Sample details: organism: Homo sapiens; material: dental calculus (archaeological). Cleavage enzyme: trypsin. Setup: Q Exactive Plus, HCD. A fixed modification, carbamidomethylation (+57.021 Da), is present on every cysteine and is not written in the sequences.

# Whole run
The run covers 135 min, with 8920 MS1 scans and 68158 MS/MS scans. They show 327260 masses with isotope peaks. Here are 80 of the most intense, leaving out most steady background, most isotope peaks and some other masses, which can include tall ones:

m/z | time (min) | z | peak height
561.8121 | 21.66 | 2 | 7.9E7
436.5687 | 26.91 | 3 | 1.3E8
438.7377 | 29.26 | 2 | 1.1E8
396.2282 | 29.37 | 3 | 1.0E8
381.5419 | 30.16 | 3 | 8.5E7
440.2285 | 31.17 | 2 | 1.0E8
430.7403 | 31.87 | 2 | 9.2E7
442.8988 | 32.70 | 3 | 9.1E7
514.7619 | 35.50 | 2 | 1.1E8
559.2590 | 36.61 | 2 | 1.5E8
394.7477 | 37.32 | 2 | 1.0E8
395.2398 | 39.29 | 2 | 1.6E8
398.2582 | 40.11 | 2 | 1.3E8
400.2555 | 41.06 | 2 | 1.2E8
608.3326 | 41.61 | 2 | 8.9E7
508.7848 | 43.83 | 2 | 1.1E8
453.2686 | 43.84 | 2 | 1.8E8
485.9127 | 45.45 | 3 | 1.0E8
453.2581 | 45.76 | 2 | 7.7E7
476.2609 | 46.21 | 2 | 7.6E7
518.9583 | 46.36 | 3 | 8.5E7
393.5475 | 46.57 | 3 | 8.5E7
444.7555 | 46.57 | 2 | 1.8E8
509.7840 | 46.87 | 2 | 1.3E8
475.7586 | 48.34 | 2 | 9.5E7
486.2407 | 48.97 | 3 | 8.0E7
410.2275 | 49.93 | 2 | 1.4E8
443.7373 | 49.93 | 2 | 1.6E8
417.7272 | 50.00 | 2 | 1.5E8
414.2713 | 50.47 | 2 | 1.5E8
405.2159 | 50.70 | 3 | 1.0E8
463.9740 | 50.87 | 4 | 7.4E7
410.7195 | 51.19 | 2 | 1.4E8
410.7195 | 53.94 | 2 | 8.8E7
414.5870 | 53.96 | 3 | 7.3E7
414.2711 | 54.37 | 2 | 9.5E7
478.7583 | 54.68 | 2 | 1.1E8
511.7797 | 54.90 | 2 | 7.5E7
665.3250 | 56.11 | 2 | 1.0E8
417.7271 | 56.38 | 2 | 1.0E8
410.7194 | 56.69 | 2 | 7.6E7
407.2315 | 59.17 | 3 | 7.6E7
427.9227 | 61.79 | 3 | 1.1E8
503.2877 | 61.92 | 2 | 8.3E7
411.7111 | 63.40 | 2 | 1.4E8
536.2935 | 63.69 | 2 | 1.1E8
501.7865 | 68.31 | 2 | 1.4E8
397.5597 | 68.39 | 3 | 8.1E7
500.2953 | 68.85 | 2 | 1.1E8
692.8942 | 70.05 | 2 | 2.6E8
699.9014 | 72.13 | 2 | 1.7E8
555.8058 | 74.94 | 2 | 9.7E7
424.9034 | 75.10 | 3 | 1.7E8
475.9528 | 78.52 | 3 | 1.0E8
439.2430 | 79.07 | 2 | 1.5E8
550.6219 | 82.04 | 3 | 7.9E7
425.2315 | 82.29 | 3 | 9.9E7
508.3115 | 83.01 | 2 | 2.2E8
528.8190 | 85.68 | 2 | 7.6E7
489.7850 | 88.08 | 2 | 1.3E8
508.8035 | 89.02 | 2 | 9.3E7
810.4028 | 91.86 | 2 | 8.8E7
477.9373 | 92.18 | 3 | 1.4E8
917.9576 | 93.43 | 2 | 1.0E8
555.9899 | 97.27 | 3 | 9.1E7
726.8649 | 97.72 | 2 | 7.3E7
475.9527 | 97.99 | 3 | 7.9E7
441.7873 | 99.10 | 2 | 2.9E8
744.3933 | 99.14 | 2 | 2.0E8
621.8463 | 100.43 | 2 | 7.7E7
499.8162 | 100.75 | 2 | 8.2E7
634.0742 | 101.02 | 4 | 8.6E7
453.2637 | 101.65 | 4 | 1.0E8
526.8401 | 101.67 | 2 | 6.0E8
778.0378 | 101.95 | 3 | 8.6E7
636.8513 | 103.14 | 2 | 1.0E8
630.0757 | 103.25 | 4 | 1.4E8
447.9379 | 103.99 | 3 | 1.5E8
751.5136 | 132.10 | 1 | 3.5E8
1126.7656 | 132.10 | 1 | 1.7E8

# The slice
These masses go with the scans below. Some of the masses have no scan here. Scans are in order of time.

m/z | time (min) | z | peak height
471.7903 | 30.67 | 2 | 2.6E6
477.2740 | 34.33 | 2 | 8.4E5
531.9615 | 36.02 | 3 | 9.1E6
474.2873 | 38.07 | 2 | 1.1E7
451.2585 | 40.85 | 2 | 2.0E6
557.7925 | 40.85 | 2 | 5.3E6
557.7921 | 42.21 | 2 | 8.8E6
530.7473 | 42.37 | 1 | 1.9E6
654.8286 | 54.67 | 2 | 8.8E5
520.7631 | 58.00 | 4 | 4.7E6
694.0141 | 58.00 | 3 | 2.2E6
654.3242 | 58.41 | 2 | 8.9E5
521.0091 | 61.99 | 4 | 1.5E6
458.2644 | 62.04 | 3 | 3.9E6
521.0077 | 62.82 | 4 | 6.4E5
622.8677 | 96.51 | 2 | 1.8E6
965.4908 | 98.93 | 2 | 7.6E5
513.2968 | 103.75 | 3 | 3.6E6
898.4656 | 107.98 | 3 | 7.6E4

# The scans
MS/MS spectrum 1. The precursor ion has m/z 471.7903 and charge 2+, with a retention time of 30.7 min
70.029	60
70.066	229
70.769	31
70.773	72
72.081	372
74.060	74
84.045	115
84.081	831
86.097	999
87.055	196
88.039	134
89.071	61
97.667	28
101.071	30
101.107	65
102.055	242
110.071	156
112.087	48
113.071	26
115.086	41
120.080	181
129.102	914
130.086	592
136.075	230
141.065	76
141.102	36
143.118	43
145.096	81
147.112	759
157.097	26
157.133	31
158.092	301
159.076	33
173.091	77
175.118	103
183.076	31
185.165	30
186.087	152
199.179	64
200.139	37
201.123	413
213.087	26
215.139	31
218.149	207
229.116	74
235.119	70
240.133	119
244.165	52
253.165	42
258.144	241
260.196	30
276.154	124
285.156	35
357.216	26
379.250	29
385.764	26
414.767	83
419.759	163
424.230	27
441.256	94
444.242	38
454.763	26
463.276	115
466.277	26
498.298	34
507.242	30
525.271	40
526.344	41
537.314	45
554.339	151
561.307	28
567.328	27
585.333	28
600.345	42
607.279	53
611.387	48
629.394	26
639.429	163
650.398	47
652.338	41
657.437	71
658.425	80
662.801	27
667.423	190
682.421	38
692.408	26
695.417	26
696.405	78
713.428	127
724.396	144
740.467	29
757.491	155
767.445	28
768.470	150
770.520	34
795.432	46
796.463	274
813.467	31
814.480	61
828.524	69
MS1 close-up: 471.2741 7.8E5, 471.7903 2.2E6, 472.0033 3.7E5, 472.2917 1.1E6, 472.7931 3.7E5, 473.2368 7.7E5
Possible peptides:
1. NAVRLIEK [0.99]
Fragment assignments: imm L/I = 86.10, y1-H2O = 129.10, imm K-NH3 = 84.08, y1 = 147.11, y1-NH3 = 130.09, imm V = 72.08, a2 = 158.09, b7 = 796.46, imm E = 102.06, y2-H2O = 258.14, a1 = 87.06, b6 = 667.42, a6 = 639.43, y6 = 757.49, b2 = 186.09, b5 = 554.34, a7 = 768.47, y2 = 276.15, imm E-H2O = 84.05, precursor-NH3^2+ = 463.28, b4 = 441.26, y7^2+ = 414.77, y5 = 658.43, y7 = 828.52, imm K = 101.11, imm R-NH3 = 112.09, b6-NH3 = 650.40, b5-NH3 = 537.31, a5 = 526.34, b3 = 285.16, y6-NH3 = 740.47, y6^2+ = 379.25, b4-NH3 = 424.23

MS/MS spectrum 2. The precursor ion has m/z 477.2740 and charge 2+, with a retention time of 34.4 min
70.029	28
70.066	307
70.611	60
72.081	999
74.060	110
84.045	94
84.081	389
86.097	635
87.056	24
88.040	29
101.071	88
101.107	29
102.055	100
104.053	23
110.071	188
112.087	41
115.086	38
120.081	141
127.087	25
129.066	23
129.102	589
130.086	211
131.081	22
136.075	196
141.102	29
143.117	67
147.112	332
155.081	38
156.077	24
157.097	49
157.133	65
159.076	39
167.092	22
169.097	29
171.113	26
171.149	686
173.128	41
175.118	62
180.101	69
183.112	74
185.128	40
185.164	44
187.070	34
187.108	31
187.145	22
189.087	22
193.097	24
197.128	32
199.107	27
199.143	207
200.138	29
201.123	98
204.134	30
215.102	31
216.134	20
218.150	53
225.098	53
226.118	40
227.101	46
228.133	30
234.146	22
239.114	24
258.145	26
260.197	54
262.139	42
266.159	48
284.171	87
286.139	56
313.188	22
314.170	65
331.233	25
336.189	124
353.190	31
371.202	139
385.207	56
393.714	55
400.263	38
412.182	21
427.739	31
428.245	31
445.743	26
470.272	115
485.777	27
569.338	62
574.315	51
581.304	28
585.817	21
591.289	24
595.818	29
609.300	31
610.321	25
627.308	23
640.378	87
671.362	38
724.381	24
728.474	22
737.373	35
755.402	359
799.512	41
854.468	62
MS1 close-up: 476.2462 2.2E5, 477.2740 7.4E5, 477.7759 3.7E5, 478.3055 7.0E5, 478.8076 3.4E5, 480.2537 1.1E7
Possible peptides:
1. VVDAVVSHK [0.99]
Fragment assignments: imm V = 72.08, a2 = 171.15, y1-H2O = 129.10, imm K-NH3 = 84.08, y7 = 755.40, y1 = 147.11, y1-NH3 = 130.09, b2 = 199.14, imm H = 110.07, y3 = 371.20, y4 = 470.27, y6 = 640.38, y2 = 284.17, internal-AV-CO = 143.12, b3 = 314.17, y5 = 569.34, y8 = 854.47, b4 = 385.21, internal-VDA = 286.14, internal-SH = 225.10, y2-H2O = 266.16, internal-DA-CO = 159.08, internal-DA = 187.07, y8^2+ iso1 = 428.25, internal-VD = 215.10, y3-H2O = 353.19, y8^2+ = 427.74, internal-VS = 187.11, imm D = 88.04, imm K = 101.11, internal-VS-H2O = 169.10, internal-AV = 171.11

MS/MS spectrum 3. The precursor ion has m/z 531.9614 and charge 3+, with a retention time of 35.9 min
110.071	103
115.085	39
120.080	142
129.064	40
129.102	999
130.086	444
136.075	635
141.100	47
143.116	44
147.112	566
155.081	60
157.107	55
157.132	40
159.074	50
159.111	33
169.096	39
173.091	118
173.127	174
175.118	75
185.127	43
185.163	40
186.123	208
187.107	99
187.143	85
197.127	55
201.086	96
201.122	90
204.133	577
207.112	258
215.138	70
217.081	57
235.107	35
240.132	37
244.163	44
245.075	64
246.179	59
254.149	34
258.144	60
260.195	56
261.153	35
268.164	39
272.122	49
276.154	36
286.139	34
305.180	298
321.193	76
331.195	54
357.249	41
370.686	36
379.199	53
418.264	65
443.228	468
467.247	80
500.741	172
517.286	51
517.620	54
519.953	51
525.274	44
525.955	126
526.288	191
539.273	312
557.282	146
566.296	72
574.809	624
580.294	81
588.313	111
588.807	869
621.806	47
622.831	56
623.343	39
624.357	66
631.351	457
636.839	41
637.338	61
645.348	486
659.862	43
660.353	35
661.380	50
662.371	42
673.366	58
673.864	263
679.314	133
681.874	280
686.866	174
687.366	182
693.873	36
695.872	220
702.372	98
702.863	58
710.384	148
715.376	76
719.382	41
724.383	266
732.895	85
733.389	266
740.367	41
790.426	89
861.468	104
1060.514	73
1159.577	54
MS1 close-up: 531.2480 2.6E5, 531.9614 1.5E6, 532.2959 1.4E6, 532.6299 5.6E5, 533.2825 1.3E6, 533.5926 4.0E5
Possible peptides:
1. RITNRYESGVLTGK [0.70]
2. RLTNRYESGVLTGK [0.30]
These differ only by I and L, which have the same mass.
Fragment assignments (best match): y1-H2O = 129.10, b10^2+ = 588.81, imm Y = 136.08, y2 = 204.13, y1 = 147.11, b11^2+ = 645.35, y1-NH3 = 130.09, b9^2+ = 539.27, y3 = 305.18, b13^2+ = 724.38, b12^2+ = 695.87, b3^2+ = 186.12, precursor-NH3^3+ = 526.29, b12-H2O^2+ iso1 = 687.37, b12-H2O^2+ = 686.87, y13-H2O^2+ = 710.38, precursor-H2O^3+ = 525.96, y2-NH3 = 187.11, y4-NH3^2+ = 201.12, y8 = 790.43, internal-IT-CO = 187.14, b10-NH3^2+ = 580.29, b7^2+ = 467.25, b13-H2O^2+ = 715.38, b5^2+ = 321.19, b9-NH3 = 1060.51, internal-IT = 215.14, b5-NH3 = 624.36, y4 = 418.26, b11-NH3^2+ iso1 = 637.34, internal-ES = 217.08, internal-IT-H2O = 197.13, b10-NH3 = 1159.58, y7^2+ = 331.20, internal-TG = 159.07, y7 = 661.38, b11-NH3^2+ = 636.84, y13^2+ = 719.38

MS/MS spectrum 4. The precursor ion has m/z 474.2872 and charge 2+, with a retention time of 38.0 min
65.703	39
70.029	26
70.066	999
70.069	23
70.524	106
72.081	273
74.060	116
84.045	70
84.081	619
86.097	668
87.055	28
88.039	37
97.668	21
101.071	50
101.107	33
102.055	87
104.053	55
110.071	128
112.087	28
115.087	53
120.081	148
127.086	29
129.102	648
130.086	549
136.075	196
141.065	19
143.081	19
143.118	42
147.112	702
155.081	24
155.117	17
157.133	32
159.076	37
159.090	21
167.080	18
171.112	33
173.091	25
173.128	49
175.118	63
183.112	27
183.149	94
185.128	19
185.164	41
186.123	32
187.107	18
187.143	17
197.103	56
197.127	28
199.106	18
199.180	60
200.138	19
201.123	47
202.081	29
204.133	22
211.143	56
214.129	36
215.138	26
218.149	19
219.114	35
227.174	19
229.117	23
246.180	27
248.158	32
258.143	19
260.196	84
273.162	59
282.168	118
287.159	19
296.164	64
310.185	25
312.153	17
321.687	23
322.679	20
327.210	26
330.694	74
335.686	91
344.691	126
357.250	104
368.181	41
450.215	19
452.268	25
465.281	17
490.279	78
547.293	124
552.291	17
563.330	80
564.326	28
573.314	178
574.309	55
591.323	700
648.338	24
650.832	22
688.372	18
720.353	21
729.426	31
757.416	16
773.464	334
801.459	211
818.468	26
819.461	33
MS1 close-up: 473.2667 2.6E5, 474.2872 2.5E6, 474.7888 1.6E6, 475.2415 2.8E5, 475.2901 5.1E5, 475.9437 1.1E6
Possible peptides:
1. GRLYTPLK [0.95]
Fragment assignments: imm P = 70.07, y1 = 147.11, b5 = 591.32, imm L/I = 86.10, y1-H2O = 129.10, imm K-NH3 = 84.08, y1-NH3 = 130.09, a7 = 773.46, b7 = 801.46, imm Y = 136.08, b5-H2O = 573.31, b6^2+ = 344.69, imm T = 74.06, y3 = 357.25, internal-PL-CO = 183.15, b6-H2O^2+ = 335.69, y2 = 260.20, a5 = 563.33, b4 = 490.28, b5^2+ = 296.16, b2-NH3 = 197.10, internal-PL = 211.14, b2 = 214.13, imm K = 101.11, internal-TP-CO = 171.11, imm R-NH3 = 112.09, b3 = 327.21, b3-NH3 = 310.19, b5-H2O^2+ = 287.16, b6 = 688.37, internal-TP = 199.11, precursor-H2O^2+ = 465.28

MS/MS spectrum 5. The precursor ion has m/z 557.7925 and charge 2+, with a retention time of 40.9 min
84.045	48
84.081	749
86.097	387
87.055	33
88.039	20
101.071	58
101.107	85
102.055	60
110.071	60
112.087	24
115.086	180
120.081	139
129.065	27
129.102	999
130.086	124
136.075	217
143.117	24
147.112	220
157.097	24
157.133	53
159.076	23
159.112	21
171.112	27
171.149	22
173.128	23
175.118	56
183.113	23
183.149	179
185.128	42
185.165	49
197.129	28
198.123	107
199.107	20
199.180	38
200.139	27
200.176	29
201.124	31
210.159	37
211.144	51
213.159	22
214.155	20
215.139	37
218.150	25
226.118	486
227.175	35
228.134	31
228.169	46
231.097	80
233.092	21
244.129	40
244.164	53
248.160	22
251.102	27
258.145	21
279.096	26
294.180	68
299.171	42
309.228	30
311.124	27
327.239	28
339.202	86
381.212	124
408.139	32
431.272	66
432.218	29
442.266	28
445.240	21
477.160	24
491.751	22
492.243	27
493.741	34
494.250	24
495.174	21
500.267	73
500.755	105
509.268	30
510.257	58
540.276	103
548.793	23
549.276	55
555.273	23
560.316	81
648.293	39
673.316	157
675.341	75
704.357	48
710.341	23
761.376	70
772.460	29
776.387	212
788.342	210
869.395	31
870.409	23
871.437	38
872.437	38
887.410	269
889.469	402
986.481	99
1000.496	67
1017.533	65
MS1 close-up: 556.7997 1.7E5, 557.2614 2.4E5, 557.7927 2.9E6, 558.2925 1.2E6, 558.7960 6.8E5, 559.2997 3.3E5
Possible peptides:
1. KVVDYESFK [0.99]
Fragment assignments: y1-H2O = 129.10, imm K-NH3 = 84.08, y7 = 887.41, y1 = 147.11, imm Y = 136.08, y6 = 788.34, y5 = 673.32, imm F = 120.08, y3 = 381.21, y1-NH3 = 130.09, y8 = 986.48, a1 = 101.11, y2 = 294.18, imm E = 102.06, y4 = 510.26, precursor-NH3^2+ = 549.28, b2-NH3 = 211.14, imm E-H2O = 84.05, b2 = 228.17, b2-H2O = 210.16, y8^2+ = 493.74, internal-DYE = 408.14, y7-H2O = 869.40, b3-H2O = 309.23, a2 = 200.18, b3 = 327.24, b4 = 442.27, y4-H2O = 492.24, internal-DYES = 495.17, imm D = 88.04

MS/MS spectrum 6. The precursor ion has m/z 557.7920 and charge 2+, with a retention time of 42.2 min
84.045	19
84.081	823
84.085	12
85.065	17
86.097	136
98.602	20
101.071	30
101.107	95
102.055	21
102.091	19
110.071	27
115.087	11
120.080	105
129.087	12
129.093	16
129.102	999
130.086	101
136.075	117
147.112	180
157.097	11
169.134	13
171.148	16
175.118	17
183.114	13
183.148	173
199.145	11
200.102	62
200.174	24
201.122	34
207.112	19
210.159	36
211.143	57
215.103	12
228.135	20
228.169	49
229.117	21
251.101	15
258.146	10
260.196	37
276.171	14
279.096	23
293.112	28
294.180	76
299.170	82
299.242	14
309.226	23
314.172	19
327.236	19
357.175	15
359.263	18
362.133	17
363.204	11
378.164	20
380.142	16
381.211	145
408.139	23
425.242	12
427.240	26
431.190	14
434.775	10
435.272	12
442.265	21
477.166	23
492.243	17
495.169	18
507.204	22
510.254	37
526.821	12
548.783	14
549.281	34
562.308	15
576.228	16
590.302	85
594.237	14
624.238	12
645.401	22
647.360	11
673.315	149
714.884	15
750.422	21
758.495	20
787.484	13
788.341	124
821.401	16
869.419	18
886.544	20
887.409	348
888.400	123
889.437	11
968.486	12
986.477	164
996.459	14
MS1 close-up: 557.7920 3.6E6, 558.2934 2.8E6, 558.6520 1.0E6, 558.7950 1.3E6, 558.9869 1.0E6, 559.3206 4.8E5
The same precursor as scan 5. Recurring here: that scan's y1, y2, y3, y4, y5, y6, y7 and y8.
Possible peptides:
1. KVVDYESFK [0.99]
Fragment assignments: y1-H2O = 129.10, imm K-NH3 = 84.08, y7 = 887.41, y1 = 147.11, y8 = 986.48, y5 = 673.32, y3 = 381.21, y6 = 788.34, imm Y = 136.08, imm F = 120.08, y1-NH3 = 130.09, a1 = 101.11, y2 = 294.18, b2-NH3 = 211.14, b2 = 228.17, y4 = 510.25, b2-H2O = 210.16, precursor-NH3^2+ = 549.28, a2 = 200.17, internal-DYE = 408.14, b3-H2O = 309.23, internal-VDYE = 507.20, b4 = 442.27, imm E = 102.06, internal-VDY = 378.16, b3 = 327.24, imm E-H2O = 84.05, internal-VVD = 314.17, internal-DYES = 495.17, internal-YES-H2O = 362.13, y4-H2O = 492.24, internal-YES = 380.14, b7 = 821.40, y2-H2O = 276.17, a3 = 299.24, precursor-H2O^2+ = 548.78, y3-H2O = 363.20

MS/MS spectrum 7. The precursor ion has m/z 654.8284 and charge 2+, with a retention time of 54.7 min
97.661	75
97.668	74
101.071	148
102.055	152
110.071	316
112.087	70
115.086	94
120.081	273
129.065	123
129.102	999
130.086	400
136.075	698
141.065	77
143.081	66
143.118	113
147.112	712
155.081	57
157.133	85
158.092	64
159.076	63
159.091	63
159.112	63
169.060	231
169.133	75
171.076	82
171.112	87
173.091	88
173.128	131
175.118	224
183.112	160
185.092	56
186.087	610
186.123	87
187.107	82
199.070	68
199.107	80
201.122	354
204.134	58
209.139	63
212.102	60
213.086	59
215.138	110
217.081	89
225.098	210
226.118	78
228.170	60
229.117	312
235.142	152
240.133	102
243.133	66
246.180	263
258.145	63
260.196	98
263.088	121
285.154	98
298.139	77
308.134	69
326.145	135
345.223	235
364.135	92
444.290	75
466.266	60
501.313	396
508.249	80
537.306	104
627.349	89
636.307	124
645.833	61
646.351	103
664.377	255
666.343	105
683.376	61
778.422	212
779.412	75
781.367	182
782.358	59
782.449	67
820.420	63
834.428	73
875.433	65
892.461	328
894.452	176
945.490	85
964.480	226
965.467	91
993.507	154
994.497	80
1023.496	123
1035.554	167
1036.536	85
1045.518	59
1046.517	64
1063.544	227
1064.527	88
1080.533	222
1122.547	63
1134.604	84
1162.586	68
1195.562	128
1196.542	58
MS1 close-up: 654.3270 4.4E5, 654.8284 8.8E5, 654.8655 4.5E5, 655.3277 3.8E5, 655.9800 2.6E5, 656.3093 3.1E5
Possible peptides:
1. GQVELDEAGYVK with an M+1 precursor [0.99]
Fragment assignments: y1-H2O = 129.10, y1 = 147.11, imm Y = 136.08, b2 = 186.09, y1-NH3 = 130.09, y2 = 246.18, b2-NH3 = 169.06, y7 = 781.37, y8 = 894.45, imm E = 102.06, imm Q = 101.07, y9 = 1023.50, y6 = 666.34, y5 = 537.31, b3 = 285.15, a2 = 158.09, y2-H2O = 228.17, y4 = 466.27

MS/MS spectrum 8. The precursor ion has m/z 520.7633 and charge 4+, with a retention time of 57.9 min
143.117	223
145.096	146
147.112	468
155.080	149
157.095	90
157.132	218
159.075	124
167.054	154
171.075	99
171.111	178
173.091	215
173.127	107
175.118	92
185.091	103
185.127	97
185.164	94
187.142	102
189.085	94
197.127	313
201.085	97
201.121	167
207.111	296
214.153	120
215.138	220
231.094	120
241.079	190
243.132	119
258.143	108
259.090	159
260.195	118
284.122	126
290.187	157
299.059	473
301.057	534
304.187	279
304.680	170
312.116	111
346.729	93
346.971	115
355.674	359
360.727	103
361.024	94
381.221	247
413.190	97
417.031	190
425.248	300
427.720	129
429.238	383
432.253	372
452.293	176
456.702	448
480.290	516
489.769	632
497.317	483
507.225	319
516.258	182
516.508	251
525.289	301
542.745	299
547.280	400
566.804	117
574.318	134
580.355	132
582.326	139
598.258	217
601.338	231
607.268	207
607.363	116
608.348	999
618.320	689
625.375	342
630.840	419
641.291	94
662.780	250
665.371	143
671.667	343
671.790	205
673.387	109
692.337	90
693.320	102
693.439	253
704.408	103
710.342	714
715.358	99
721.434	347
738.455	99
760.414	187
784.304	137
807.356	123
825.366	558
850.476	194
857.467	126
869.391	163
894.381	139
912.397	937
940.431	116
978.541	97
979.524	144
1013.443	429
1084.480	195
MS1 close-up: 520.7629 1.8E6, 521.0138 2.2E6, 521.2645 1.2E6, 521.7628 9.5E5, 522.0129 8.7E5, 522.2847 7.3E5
Possible peptides:
1. QIRVQIEEATSDYDREK [0.99]
Fragment assignments: b5-NH3 = 608.35, y7 = 912.40, y5 = 710.34, b8-H2O^2+ = 489.77, y6 = 825.37, b4-NH3 = 480.29, b4 = 497.32, y1 = 147.11, y7^2+ = 456.70, y8 = 1013.44, y4 = 547.28, y3 = 432.25, y5^2+ = 355.67, b6-NH3 = 721.43, b5 = 625.38, y8^2+ = 507.23, b9-H2O^2+ = 525.29, b7-H2O^2+ = 425.25, y9^2+ = 542.75, b5-H2O^2+ = 304.19, precursor-NH3^4+ = 516.51, y11-H2O^2+ = 662.78, b3-NH3 = 381.22, internal-IE-CO = 215.14, y10-H2O^2+ = 598.26, internal-AT = 173.09, y10^2+ = 607.27, y11^2+ = 671.79, y9 = 1084.48, b7-NH3 = 850.48, internal-EE-H2O = 241.08, precursor-H2O^4+ = 516.26, b5-NH3^2+ = 304.68, internal-EE = 259.09, internal-AT-H2O = 155.08, internal-AT-CO = 145.10, y7-H2O = 894.38, y6-H2O = 807.36, a2 = 214.15, internal-EE-CO = 231.09, internal-IE = 243.13, b5-H2O = 607.36, y2-H2O = 258.14, b6-H2O^2+ = 360.73, y5-NH3 = 693.32, internal-TS-H2O = 171.08, b6 = 738.46, internal-EA = 201.09, y6^2+ = 413.19, internal-TS = 189.09, y5-H2O = 692.34

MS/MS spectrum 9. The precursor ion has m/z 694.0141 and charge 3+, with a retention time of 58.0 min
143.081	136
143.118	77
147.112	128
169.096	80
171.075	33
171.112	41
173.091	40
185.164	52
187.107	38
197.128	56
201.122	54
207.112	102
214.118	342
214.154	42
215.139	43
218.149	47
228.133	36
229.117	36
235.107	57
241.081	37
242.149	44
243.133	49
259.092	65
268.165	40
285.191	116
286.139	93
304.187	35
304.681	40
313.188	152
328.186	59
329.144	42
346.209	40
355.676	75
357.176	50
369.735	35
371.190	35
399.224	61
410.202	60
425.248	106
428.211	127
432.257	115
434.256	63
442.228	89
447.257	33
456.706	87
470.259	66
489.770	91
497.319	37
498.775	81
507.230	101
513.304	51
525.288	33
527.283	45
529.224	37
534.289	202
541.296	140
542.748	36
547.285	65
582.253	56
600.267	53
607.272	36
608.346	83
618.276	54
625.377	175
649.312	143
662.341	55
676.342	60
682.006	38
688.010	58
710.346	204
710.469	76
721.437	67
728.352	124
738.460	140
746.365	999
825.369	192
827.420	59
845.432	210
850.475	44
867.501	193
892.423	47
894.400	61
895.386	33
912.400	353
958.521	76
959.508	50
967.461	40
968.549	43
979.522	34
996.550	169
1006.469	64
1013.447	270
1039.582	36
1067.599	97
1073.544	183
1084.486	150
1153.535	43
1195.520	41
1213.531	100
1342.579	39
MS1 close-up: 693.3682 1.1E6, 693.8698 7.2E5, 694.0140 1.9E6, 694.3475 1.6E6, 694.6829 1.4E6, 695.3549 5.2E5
The same neutral mass as scan 8, in a different charge state and at about the same time. Shared peaks include scan 8's y6, y7, y7^2+, y8, y8^2+, y9, y9^2+ and y10^2+.
Possible peptides:
1. QIRVQIEEATSDYDREK [0.99]
Fragment assignments: y7 = 912.40, y8 = 1013.45, y5 = 710.35, b9^2+ = 534.29, b7 = 867.50, y6 = 825.37, b5 = 625.38, b8 = 996.55, b5^2+ = 313.19, y9 = 1084.49, b6 = 738.46, y1 = 147.11, y3 = 432.26, b7-H2O^2+ = 425.25, y8^2+ = 507.23, y10 = 1213.53, b9 = 1067.60, b8-H2O^2+ = 489.77, y7^2+ = 456.71, b5-NH3 = 608.35, b8^2+ = 498.78, a6 = 710.47, y5^2+ = 355.68, b6-NH3 = 721.44, internal-VQIE = 470.26, y4 = 547.29, internal-EE = 259.09, b7^2+ = 434.26, y7-H2O = 894.40, precursor-H2O^3+ = 688.01, internal-IE = 243.13, b7-NH3 = 850.48, b2 = 242.15, a8 = 968.55, internal-IE-CO = 215.14, a2 = 214.15, y10-H2O = 1195.52, b5-NH3^2+ = 304.68, b16^2+ = 967.46, internal-AT = 173.09, y11 = 1342.58, b4 = 497.32, internal-EE-H2O = 241.08, a9 = 1039.58, internal-VQ = 228.13, y9^2+ = 542.75, y10^2+ = 607.27, b6^2+ = 369.74, b5-H2O^2+ = 304.19, internal-QIE = 371.19, b8-NH3 = 979.52, b9-H2O^2+ = 525.29, y7-NH3 = 895.39

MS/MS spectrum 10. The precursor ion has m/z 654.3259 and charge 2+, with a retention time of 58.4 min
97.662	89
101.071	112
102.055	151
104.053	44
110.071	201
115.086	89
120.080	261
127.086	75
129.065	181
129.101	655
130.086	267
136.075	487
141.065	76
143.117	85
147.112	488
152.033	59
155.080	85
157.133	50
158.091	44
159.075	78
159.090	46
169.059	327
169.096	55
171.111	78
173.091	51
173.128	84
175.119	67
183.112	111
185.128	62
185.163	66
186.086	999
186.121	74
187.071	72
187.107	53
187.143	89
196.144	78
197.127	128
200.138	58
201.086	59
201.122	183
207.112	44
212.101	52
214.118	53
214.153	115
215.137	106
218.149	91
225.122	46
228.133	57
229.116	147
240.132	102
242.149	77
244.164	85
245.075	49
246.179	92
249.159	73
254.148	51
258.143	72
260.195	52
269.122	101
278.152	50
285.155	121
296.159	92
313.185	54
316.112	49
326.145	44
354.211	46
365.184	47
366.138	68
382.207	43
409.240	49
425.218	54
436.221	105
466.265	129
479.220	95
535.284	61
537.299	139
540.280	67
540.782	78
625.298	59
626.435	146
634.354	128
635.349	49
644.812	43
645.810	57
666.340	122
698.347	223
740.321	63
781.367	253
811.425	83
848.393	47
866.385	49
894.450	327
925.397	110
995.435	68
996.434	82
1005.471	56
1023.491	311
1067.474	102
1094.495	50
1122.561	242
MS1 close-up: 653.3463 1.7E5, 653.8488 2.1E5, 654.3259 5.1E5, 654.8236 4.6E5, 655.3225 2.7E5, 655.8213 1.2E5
Possible peptides:
1. GQVELDEAGYVK [0.99]
Fragment assignments: b2 = 186.09, y1-H2O = 129.10, y1 = 147.11, imm Y = 136.08, b2-NH3 = 169.06, y8 = 894.45, y9 = 1023.49, y1-NH3 = 130.09, y7 = 781.37, y10 = 1122.56, imm E = 102.06, y5 = 537.30, y4 = 466.27, y6 = 666.34, b3 = 285.16, imm Q = 101.07, y2 = 246.18, precursor-NH3^2+ = 645.81, y3 = 409.24, internal-DEA = 316.11, a2 = 158.09
Probable second peptide in the scan: IGGPGNIYVAM[Oxidation]AK/2 at m/z 653.84, with b2 = 171.11, y2 = 218.15, b3 = 228.13, y3 = 365.18, b5 = 382.21, y4 = 436.22, y5 = 535.28, y6 = 698.35

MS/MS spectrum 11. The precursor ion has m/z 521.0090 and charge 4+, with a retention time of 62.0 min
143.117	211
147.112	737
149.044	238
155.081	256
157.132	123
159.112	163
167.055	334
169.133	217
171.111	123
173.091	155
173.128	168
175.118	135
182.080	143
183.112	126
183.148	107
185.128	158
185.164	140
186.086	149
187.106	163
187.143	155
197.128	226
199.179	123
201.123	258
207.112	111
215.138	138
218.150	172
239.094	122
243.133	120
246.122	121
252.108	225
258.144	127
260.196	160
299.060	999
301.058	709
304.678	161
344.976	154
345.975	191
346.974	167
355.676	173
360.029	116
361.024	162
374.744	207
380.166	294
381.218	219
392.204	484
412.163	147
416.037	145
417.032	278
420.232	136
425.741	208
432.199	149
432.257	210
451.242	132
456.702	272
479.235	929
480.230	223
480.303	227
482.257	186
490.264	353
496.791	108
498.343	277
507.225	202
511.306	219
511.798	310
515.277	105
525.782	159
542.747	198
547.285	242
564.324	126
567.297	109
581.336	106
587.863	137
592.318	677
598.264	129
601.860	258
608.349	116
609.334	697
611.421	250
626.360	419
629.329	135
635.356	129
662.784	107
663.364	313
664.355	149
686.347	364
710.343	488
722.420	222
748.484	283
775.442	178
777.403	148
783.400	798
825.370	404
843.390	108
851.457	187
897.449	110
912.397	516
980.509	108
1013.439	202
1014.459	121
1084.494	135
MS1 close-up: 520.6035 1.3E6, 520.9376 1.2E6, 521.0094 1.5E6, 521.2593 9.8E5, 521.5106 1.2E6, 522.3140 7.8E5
Against scan 8, the neutral mass is about 0.98 Da heavier. Recurring here: that scan's y5^2+, y6, y7, y7^2+, y8, y8^2+, y9 and y9^2+. Shifted by that mass: scan 8's b5 to 626.36.
Possible peptides:
1. QIRVQ[Deamidated]IEEATSDYDREK [0.50]
2. Q[Deamidated]IRVQIEEATSDYDREK [0.40]
Localization is not certain.
Fragment assignments (best match): y1 = 147.11, b5-NH3 = 609.33, y7 = 912.40, y5 = 710.34, b5 = 626.36, y6 = 825.37, b12^2+ = 686.35, b8-H2O^2+ = 490.26, y7^2+ = 456.70, y4 = 547.29, b6-NH3 = 722.42, b3-NH3 = 381.22, y3 = 432.26, b7-H2O^2+ = 425.74, y8^2+ = 507.23, y8 = 1013.44, y9^2+ = 542.75, b7-NH3 = 851.46, y5^2+ = 355.68, b5-H2O^2+ = 304.68, b9-H2O^2+ = 525.78, y9 = 1084.49, y10-H2O^2+ = 598.26, y2-H2O = 258.14, b5-H2O = 608.35, b8-NH3 = 980.51, y11-H2O^2+ = 662.78

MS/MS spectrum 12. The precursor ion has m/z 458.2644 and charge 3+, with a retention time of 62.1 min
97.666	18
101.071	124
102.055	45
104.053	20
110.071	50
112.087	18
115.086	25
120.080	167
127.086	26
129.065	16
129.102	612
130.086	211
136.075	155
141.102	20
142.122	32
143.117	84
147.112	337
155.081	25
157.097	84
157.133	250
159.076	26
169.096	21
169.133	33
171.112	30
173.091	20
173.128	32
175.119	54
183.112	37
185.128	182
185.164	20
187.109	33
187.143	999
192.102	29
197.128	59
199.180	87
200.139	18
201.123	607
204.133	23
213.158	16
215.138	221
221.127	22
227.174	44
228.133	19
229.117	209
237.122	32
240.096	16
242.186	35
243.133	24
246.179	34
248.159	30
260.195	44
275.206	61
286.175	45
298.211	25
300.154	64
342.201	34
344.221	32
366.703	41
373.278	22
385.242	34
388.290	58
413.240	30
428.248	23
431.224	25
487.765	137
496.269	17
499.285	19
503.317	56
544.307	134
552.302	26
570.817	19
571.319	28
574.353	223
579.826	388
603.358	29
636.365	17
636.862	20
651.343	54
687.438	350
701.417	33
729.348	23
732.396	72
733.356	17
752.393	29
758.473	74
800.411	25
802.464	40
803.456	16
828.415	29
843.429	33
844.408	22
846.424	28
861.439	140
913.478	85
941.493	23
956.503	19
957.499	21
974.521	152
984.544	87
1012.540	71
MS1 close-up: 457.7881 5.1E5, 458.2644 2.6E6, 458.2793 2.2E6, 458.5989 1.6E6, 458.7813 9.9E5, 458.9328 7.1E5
Possible peptides:
1. TLALLEERGSGVK [0.99]
Fragment assignments: a2 = 187.14, y1-H2O = 129.10, y11^2+ = 579.83, y1 = 147.11, b2 = 215.14, y1-NH3 = 130.09, y9 = 974.52, y8 = 861.44, y9^2+ = 487.77, y10^2+ = 544.31, y7 = 732.40, b2-H2O = 197.13, imm E = 102.06, b3 = 286.18, y7^2+ = 366.70, y2 = 246.18, y8-H2O = 843.43, y4-NH3^2+ = 187.11, y6 = 603.36, internal-LAL = 298.21, y8^2+ = 431.22, y8-NH3 = 844.41, y9-NH3 = 957.50, y12^2+ iso1 = 636.86, y11-H2O^2+ = 570.82, y9-H2O = 956.50, imm R-NH3 = 112.09, y12^2+ = 636.37

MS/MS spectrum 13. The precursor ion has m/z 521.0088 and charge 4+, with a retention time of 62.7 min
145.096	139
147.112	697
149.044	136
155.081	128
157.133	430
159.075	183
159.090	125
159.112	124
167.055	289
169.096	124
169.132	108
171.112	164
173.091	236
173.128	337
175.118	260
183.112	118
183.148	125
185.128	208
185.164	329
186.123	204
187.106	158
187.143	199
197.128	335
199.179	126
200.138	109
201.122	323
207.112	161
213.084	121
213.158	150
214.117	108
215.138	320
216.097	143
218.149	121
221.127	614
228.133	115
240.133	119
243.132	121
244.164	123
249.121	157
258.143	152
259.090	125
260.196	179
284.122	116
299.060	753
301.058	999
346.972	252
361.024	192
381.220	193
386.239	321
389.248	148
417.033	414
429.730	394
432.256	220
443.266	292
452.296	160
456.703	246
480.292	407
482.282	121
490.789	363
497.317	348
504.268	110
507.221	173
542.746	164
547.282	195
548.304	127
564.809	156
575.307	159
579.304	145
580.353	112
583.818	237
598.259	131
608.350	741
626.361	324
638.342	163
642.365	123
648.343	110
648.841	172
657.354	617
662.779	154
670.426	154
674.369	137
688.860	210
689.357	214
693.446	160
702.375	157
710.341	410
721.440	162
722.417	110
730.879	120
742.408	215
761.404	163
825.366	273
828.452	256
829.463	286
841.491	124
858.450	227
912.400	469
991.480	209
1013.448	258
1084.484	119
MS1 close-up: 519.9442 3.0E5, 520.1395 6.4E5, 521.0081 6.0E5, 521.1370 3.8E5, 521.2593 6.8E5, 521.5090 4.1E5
Against scan 8, this peptide measures about 0.98 Da heavier. Shared peaks include that scan's y5, y6, y7, y7^2+, y8, y8^2+, y9 and y9^2+. Moved by the same mass: scan 8's b5 to 626.36.
Possible peptides:
1. Q[Deamidated]IRVQIEEATSDYDREK [0.65]
2. QIRVQ[Deamidated]IEEATSDYDREK [0.25]
Fragment assignments (best match): b5-H2O = 608.35, y1 = 147.11, y7 = 912.40, y5 = 710.34, b4-H2O = 480.29, internal-IRVQ = 497.32, b5 = 626.36, a2 = 215.14, y6 = 825.37, y8 = 1013.45, y7^2+ = 456.70, y3 = 432.26, y4 = 547.28, b3-H2O = 381.22, y8^2+ = 507.22, y9^2+ = 542.75, y11-H2O^2+ = 662.78, y2-H2O = 258.14, y10-H2O^2+ = 598.26, b2 = 243.13, y9 = 1084.48, b6-NH3 = 722.42

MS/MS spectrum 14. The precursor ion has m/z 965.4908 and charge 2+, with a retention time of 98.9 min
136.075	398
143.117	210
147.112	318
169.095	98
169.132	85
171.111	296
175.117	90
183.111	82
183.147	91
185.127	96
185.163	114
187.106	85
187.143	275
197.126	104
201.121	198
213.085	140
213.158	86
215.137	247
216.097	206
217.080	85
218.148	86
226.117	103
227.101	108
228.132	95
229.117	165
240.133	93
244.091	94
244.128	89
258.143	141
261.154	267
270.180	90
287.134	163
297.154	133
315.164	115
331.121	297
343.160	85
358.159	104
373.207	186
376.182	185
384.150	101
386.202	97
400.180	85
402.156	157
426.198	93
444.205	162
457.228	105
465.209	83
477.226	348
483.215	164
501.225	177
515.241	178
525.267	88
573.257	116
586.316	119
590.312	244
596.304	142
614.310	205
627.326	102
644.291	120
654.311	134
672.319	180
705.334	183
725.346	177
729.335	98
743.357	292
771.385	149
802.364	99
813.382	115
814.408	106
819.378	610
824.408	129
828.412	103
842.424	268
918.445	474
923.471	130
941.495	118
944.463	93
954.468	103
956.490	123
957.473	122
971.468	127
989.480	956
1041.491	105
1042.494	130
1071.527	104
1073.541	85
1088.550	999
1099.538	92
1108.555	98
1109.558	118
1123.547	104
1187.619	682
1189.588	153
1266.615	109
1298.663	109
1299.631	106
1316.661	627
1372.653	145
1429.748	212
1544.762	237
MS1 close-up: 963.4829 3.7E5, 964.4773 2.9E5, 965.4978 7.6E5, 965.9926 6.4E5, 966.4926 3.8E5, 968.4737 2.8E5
Possible peptides:
1. VASGADLEVVAVNDLTDNK [0.99]
Fragment assignments: y10 = 1088.55, y9 = 989.48, y11 = 1187.62, y12 = 1316.66, y7 = 819.38, y8 = 918.45, y4 = 477.23, y1 = 147.11, internal-TDN = 331.12, b2 = 171.11, b8 = 743.36, internal-LT-CO = 187.14, b9 = 842.42, y2 = 261.15, internal-LT = 215.14, y5 = 590.31, y14 = 1544.76, y13 = 1429.75, a2 = 143.12, internal-ASG = 216.10, b7 = 614.31, internal-DL-CO = 201.12, y3 = 376.18, y6 = 705.33, b6 = 501.23, b8-H2O = 725.35, internal-DL = 229.12, b6-H2O = 483.22, internal-ASGA = 287.13, internal-NDLT = 444.21, b7-H2O = 596.30, b3 = 258.14, b4-H2O = 297.15, b10-H2O = 923.47, b9-H2O = 824.41, y9-H2O = 971.47, precursor-H2O^2+ = 956.49, a7 = 586.32, b10 = 941.50, b4 = 315.16, y12-H2O = 1298.66, y12-NH3 = 1299.63, internal-DLEV = 457.23, internal-LT-H2O = 197.13, y10-NH3 = 1071.53, internal-DLE = 358.16, y16-NH3^2+ = 828.41, b5 = 386.20, internal-GAD = 244.09, b3-H2O = 240.13, internal-VVA = 270.18, y2-NH3 = 244.13, internal-NDL = 343.16, internal-AVND = 400.18, internal-TD = 217.08

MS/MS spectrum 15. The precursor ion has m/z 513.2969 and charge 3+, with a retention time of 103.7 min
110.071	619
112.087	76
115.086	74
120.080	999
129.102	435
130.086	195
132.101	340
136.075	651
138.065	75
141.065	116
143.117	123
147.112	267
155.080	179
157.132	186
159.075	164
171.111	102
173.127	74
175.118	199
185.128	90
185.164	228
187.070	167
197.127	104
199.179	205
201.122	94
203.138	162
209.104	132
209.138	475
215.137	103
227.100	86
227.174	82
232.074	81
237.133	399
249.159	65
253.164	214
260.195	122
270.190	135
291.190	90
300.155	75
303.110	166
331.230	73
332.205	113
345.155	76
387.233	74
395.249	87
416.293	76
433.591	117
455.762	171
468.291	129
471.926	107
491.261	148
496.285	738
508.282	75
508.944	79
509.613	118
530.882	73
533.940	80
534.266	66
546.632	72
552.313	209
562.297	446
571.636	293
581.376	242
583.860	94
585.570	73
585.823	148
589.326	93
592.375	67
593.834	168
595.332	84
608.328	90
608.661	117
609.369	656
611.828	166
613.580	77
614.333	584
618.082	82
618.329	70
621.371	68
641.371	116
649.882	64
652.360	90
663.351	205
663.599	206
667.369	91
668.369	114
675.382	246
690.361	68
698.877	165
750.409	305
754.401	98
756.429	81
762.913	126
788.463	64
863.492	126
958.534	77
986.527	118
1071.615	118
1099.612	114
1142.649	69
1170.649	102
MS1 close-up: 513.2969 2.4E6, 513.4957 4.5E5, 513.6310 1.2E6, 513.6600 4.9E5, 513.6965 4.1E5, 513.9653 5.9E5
Possible peptides:
1. LVAHSLELLACALK [0.99]
Fragment assignments: imm H = 110.07, y5 = 562.30, y1-H2O = 129.10, b7 = 750.41, y1 = 147.11, y6 = 675.38, a2 = 185.16, y1-NH3 = 130.09, y4 = 491.26, b8 = 863.49, y2 = 260.20, y10-H2O = 1099.61, b5 = 508.28, y3 = 331.23, b6 = 621.37, y7 = 788.46

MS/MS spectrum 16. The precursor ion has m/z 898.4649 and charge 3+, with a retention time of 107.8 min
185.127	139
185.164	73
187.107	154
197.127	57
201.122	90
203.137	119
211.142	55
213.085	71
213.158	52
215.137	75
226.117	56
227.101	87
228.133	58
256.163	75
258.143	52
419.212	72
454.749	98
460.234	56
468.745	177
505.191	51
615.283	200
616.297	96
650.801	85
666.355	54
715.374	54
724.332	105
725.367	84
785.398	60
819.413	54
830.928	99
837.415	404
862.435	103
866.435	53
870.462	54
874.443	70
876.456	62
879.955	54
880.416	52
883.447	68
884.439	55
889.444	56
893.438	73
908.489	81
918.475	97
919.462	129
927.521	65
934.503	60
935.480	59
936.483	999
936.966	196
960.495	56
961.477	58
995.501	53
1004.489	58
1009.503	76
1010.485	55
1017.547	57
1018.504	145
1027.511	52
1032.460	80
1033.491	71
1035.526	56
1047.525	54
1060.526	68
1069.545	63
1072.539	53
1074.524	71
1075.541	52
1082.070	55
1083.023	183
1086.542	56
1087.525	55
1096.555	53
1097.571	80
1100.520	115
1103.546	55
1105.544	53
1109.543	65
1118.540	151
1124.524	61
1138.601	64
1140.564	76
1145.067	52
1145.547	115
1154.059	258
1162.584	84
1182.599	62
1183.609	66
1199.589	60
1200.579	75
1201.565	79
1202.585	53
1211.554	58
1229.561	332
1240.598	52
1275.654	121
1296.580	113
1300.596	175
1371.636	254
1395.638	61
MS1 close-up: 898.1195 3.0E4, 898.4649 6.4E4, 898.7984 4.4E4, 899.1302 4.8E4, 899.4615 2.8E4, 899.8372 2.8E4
Possible peptides:
1. GNVTHSQLVPEIKQEPDYEAALAAL [0.99]
Fragment assignments: b9 = 936.48, b8 = 837.42, b21^2+ = 1154.06, b17^2+ = 936.97, b19^2+ = 1083.02, b9^2+ = 468.75, b20^2+ = 1118.54, b18^2+ = 1018.50, y2-H2O = 185.13, b9-NH3 = 919.46, b12 = 1275.65, y2 = 203.14, b11-NH3 = 1145.55, b7 = 724.33, b15^2+ = 830.93, b9-H2O = 918.48, b11 = 1162.58, a9 = 908.49, b18-H2O^2+ = 1009.50, y3-H2O = 256.16, b8^2+ = 419.21, b20-H2O^2+ = 1109.54, b9-NH3^2+ = 460.23, internal-EPDY = 505.19

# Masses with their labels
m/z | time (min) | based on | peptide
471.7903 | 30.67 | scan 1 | NAVRLIEK
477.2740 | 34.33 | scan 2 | VVDAVVSHK
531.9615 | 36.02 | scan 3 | RITNRYESGVLTGK (I or L uncertain)
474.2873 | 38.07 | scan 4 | GRLYTPLK
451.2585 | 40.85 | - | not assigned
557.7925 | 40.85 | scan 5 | KVVDYESFK
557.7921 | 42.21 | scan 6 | KVVDYESFK
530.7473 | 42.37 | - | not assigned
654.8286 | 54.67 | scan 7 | GQVELDEAGYVK with an M+1 precursor
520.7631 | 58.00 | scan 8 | QIRVQIEEATSDYDREK
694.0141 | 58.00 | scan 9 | QIRVQIEEATSDYDREK
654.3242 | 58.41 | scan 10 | GQVELDEAGYVK
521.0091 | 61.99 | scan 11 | QIRVQ[Deamidated]IEEATSDYDREK (site uncertain)
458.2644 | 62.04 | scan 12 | TLALLEERGSGVK
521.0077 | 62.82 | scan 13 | Q[Deamidated]IRVQIEEATSDYDREK (uncertain)
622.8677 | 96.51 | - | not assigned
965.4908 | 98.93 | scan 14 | VASGADLEVVAVNDLTDNK
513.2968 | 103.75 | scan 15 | LVAHSLELLACALK
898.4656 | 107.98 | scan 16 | GNVTHSQLVPEIKQEPDYEAALAAL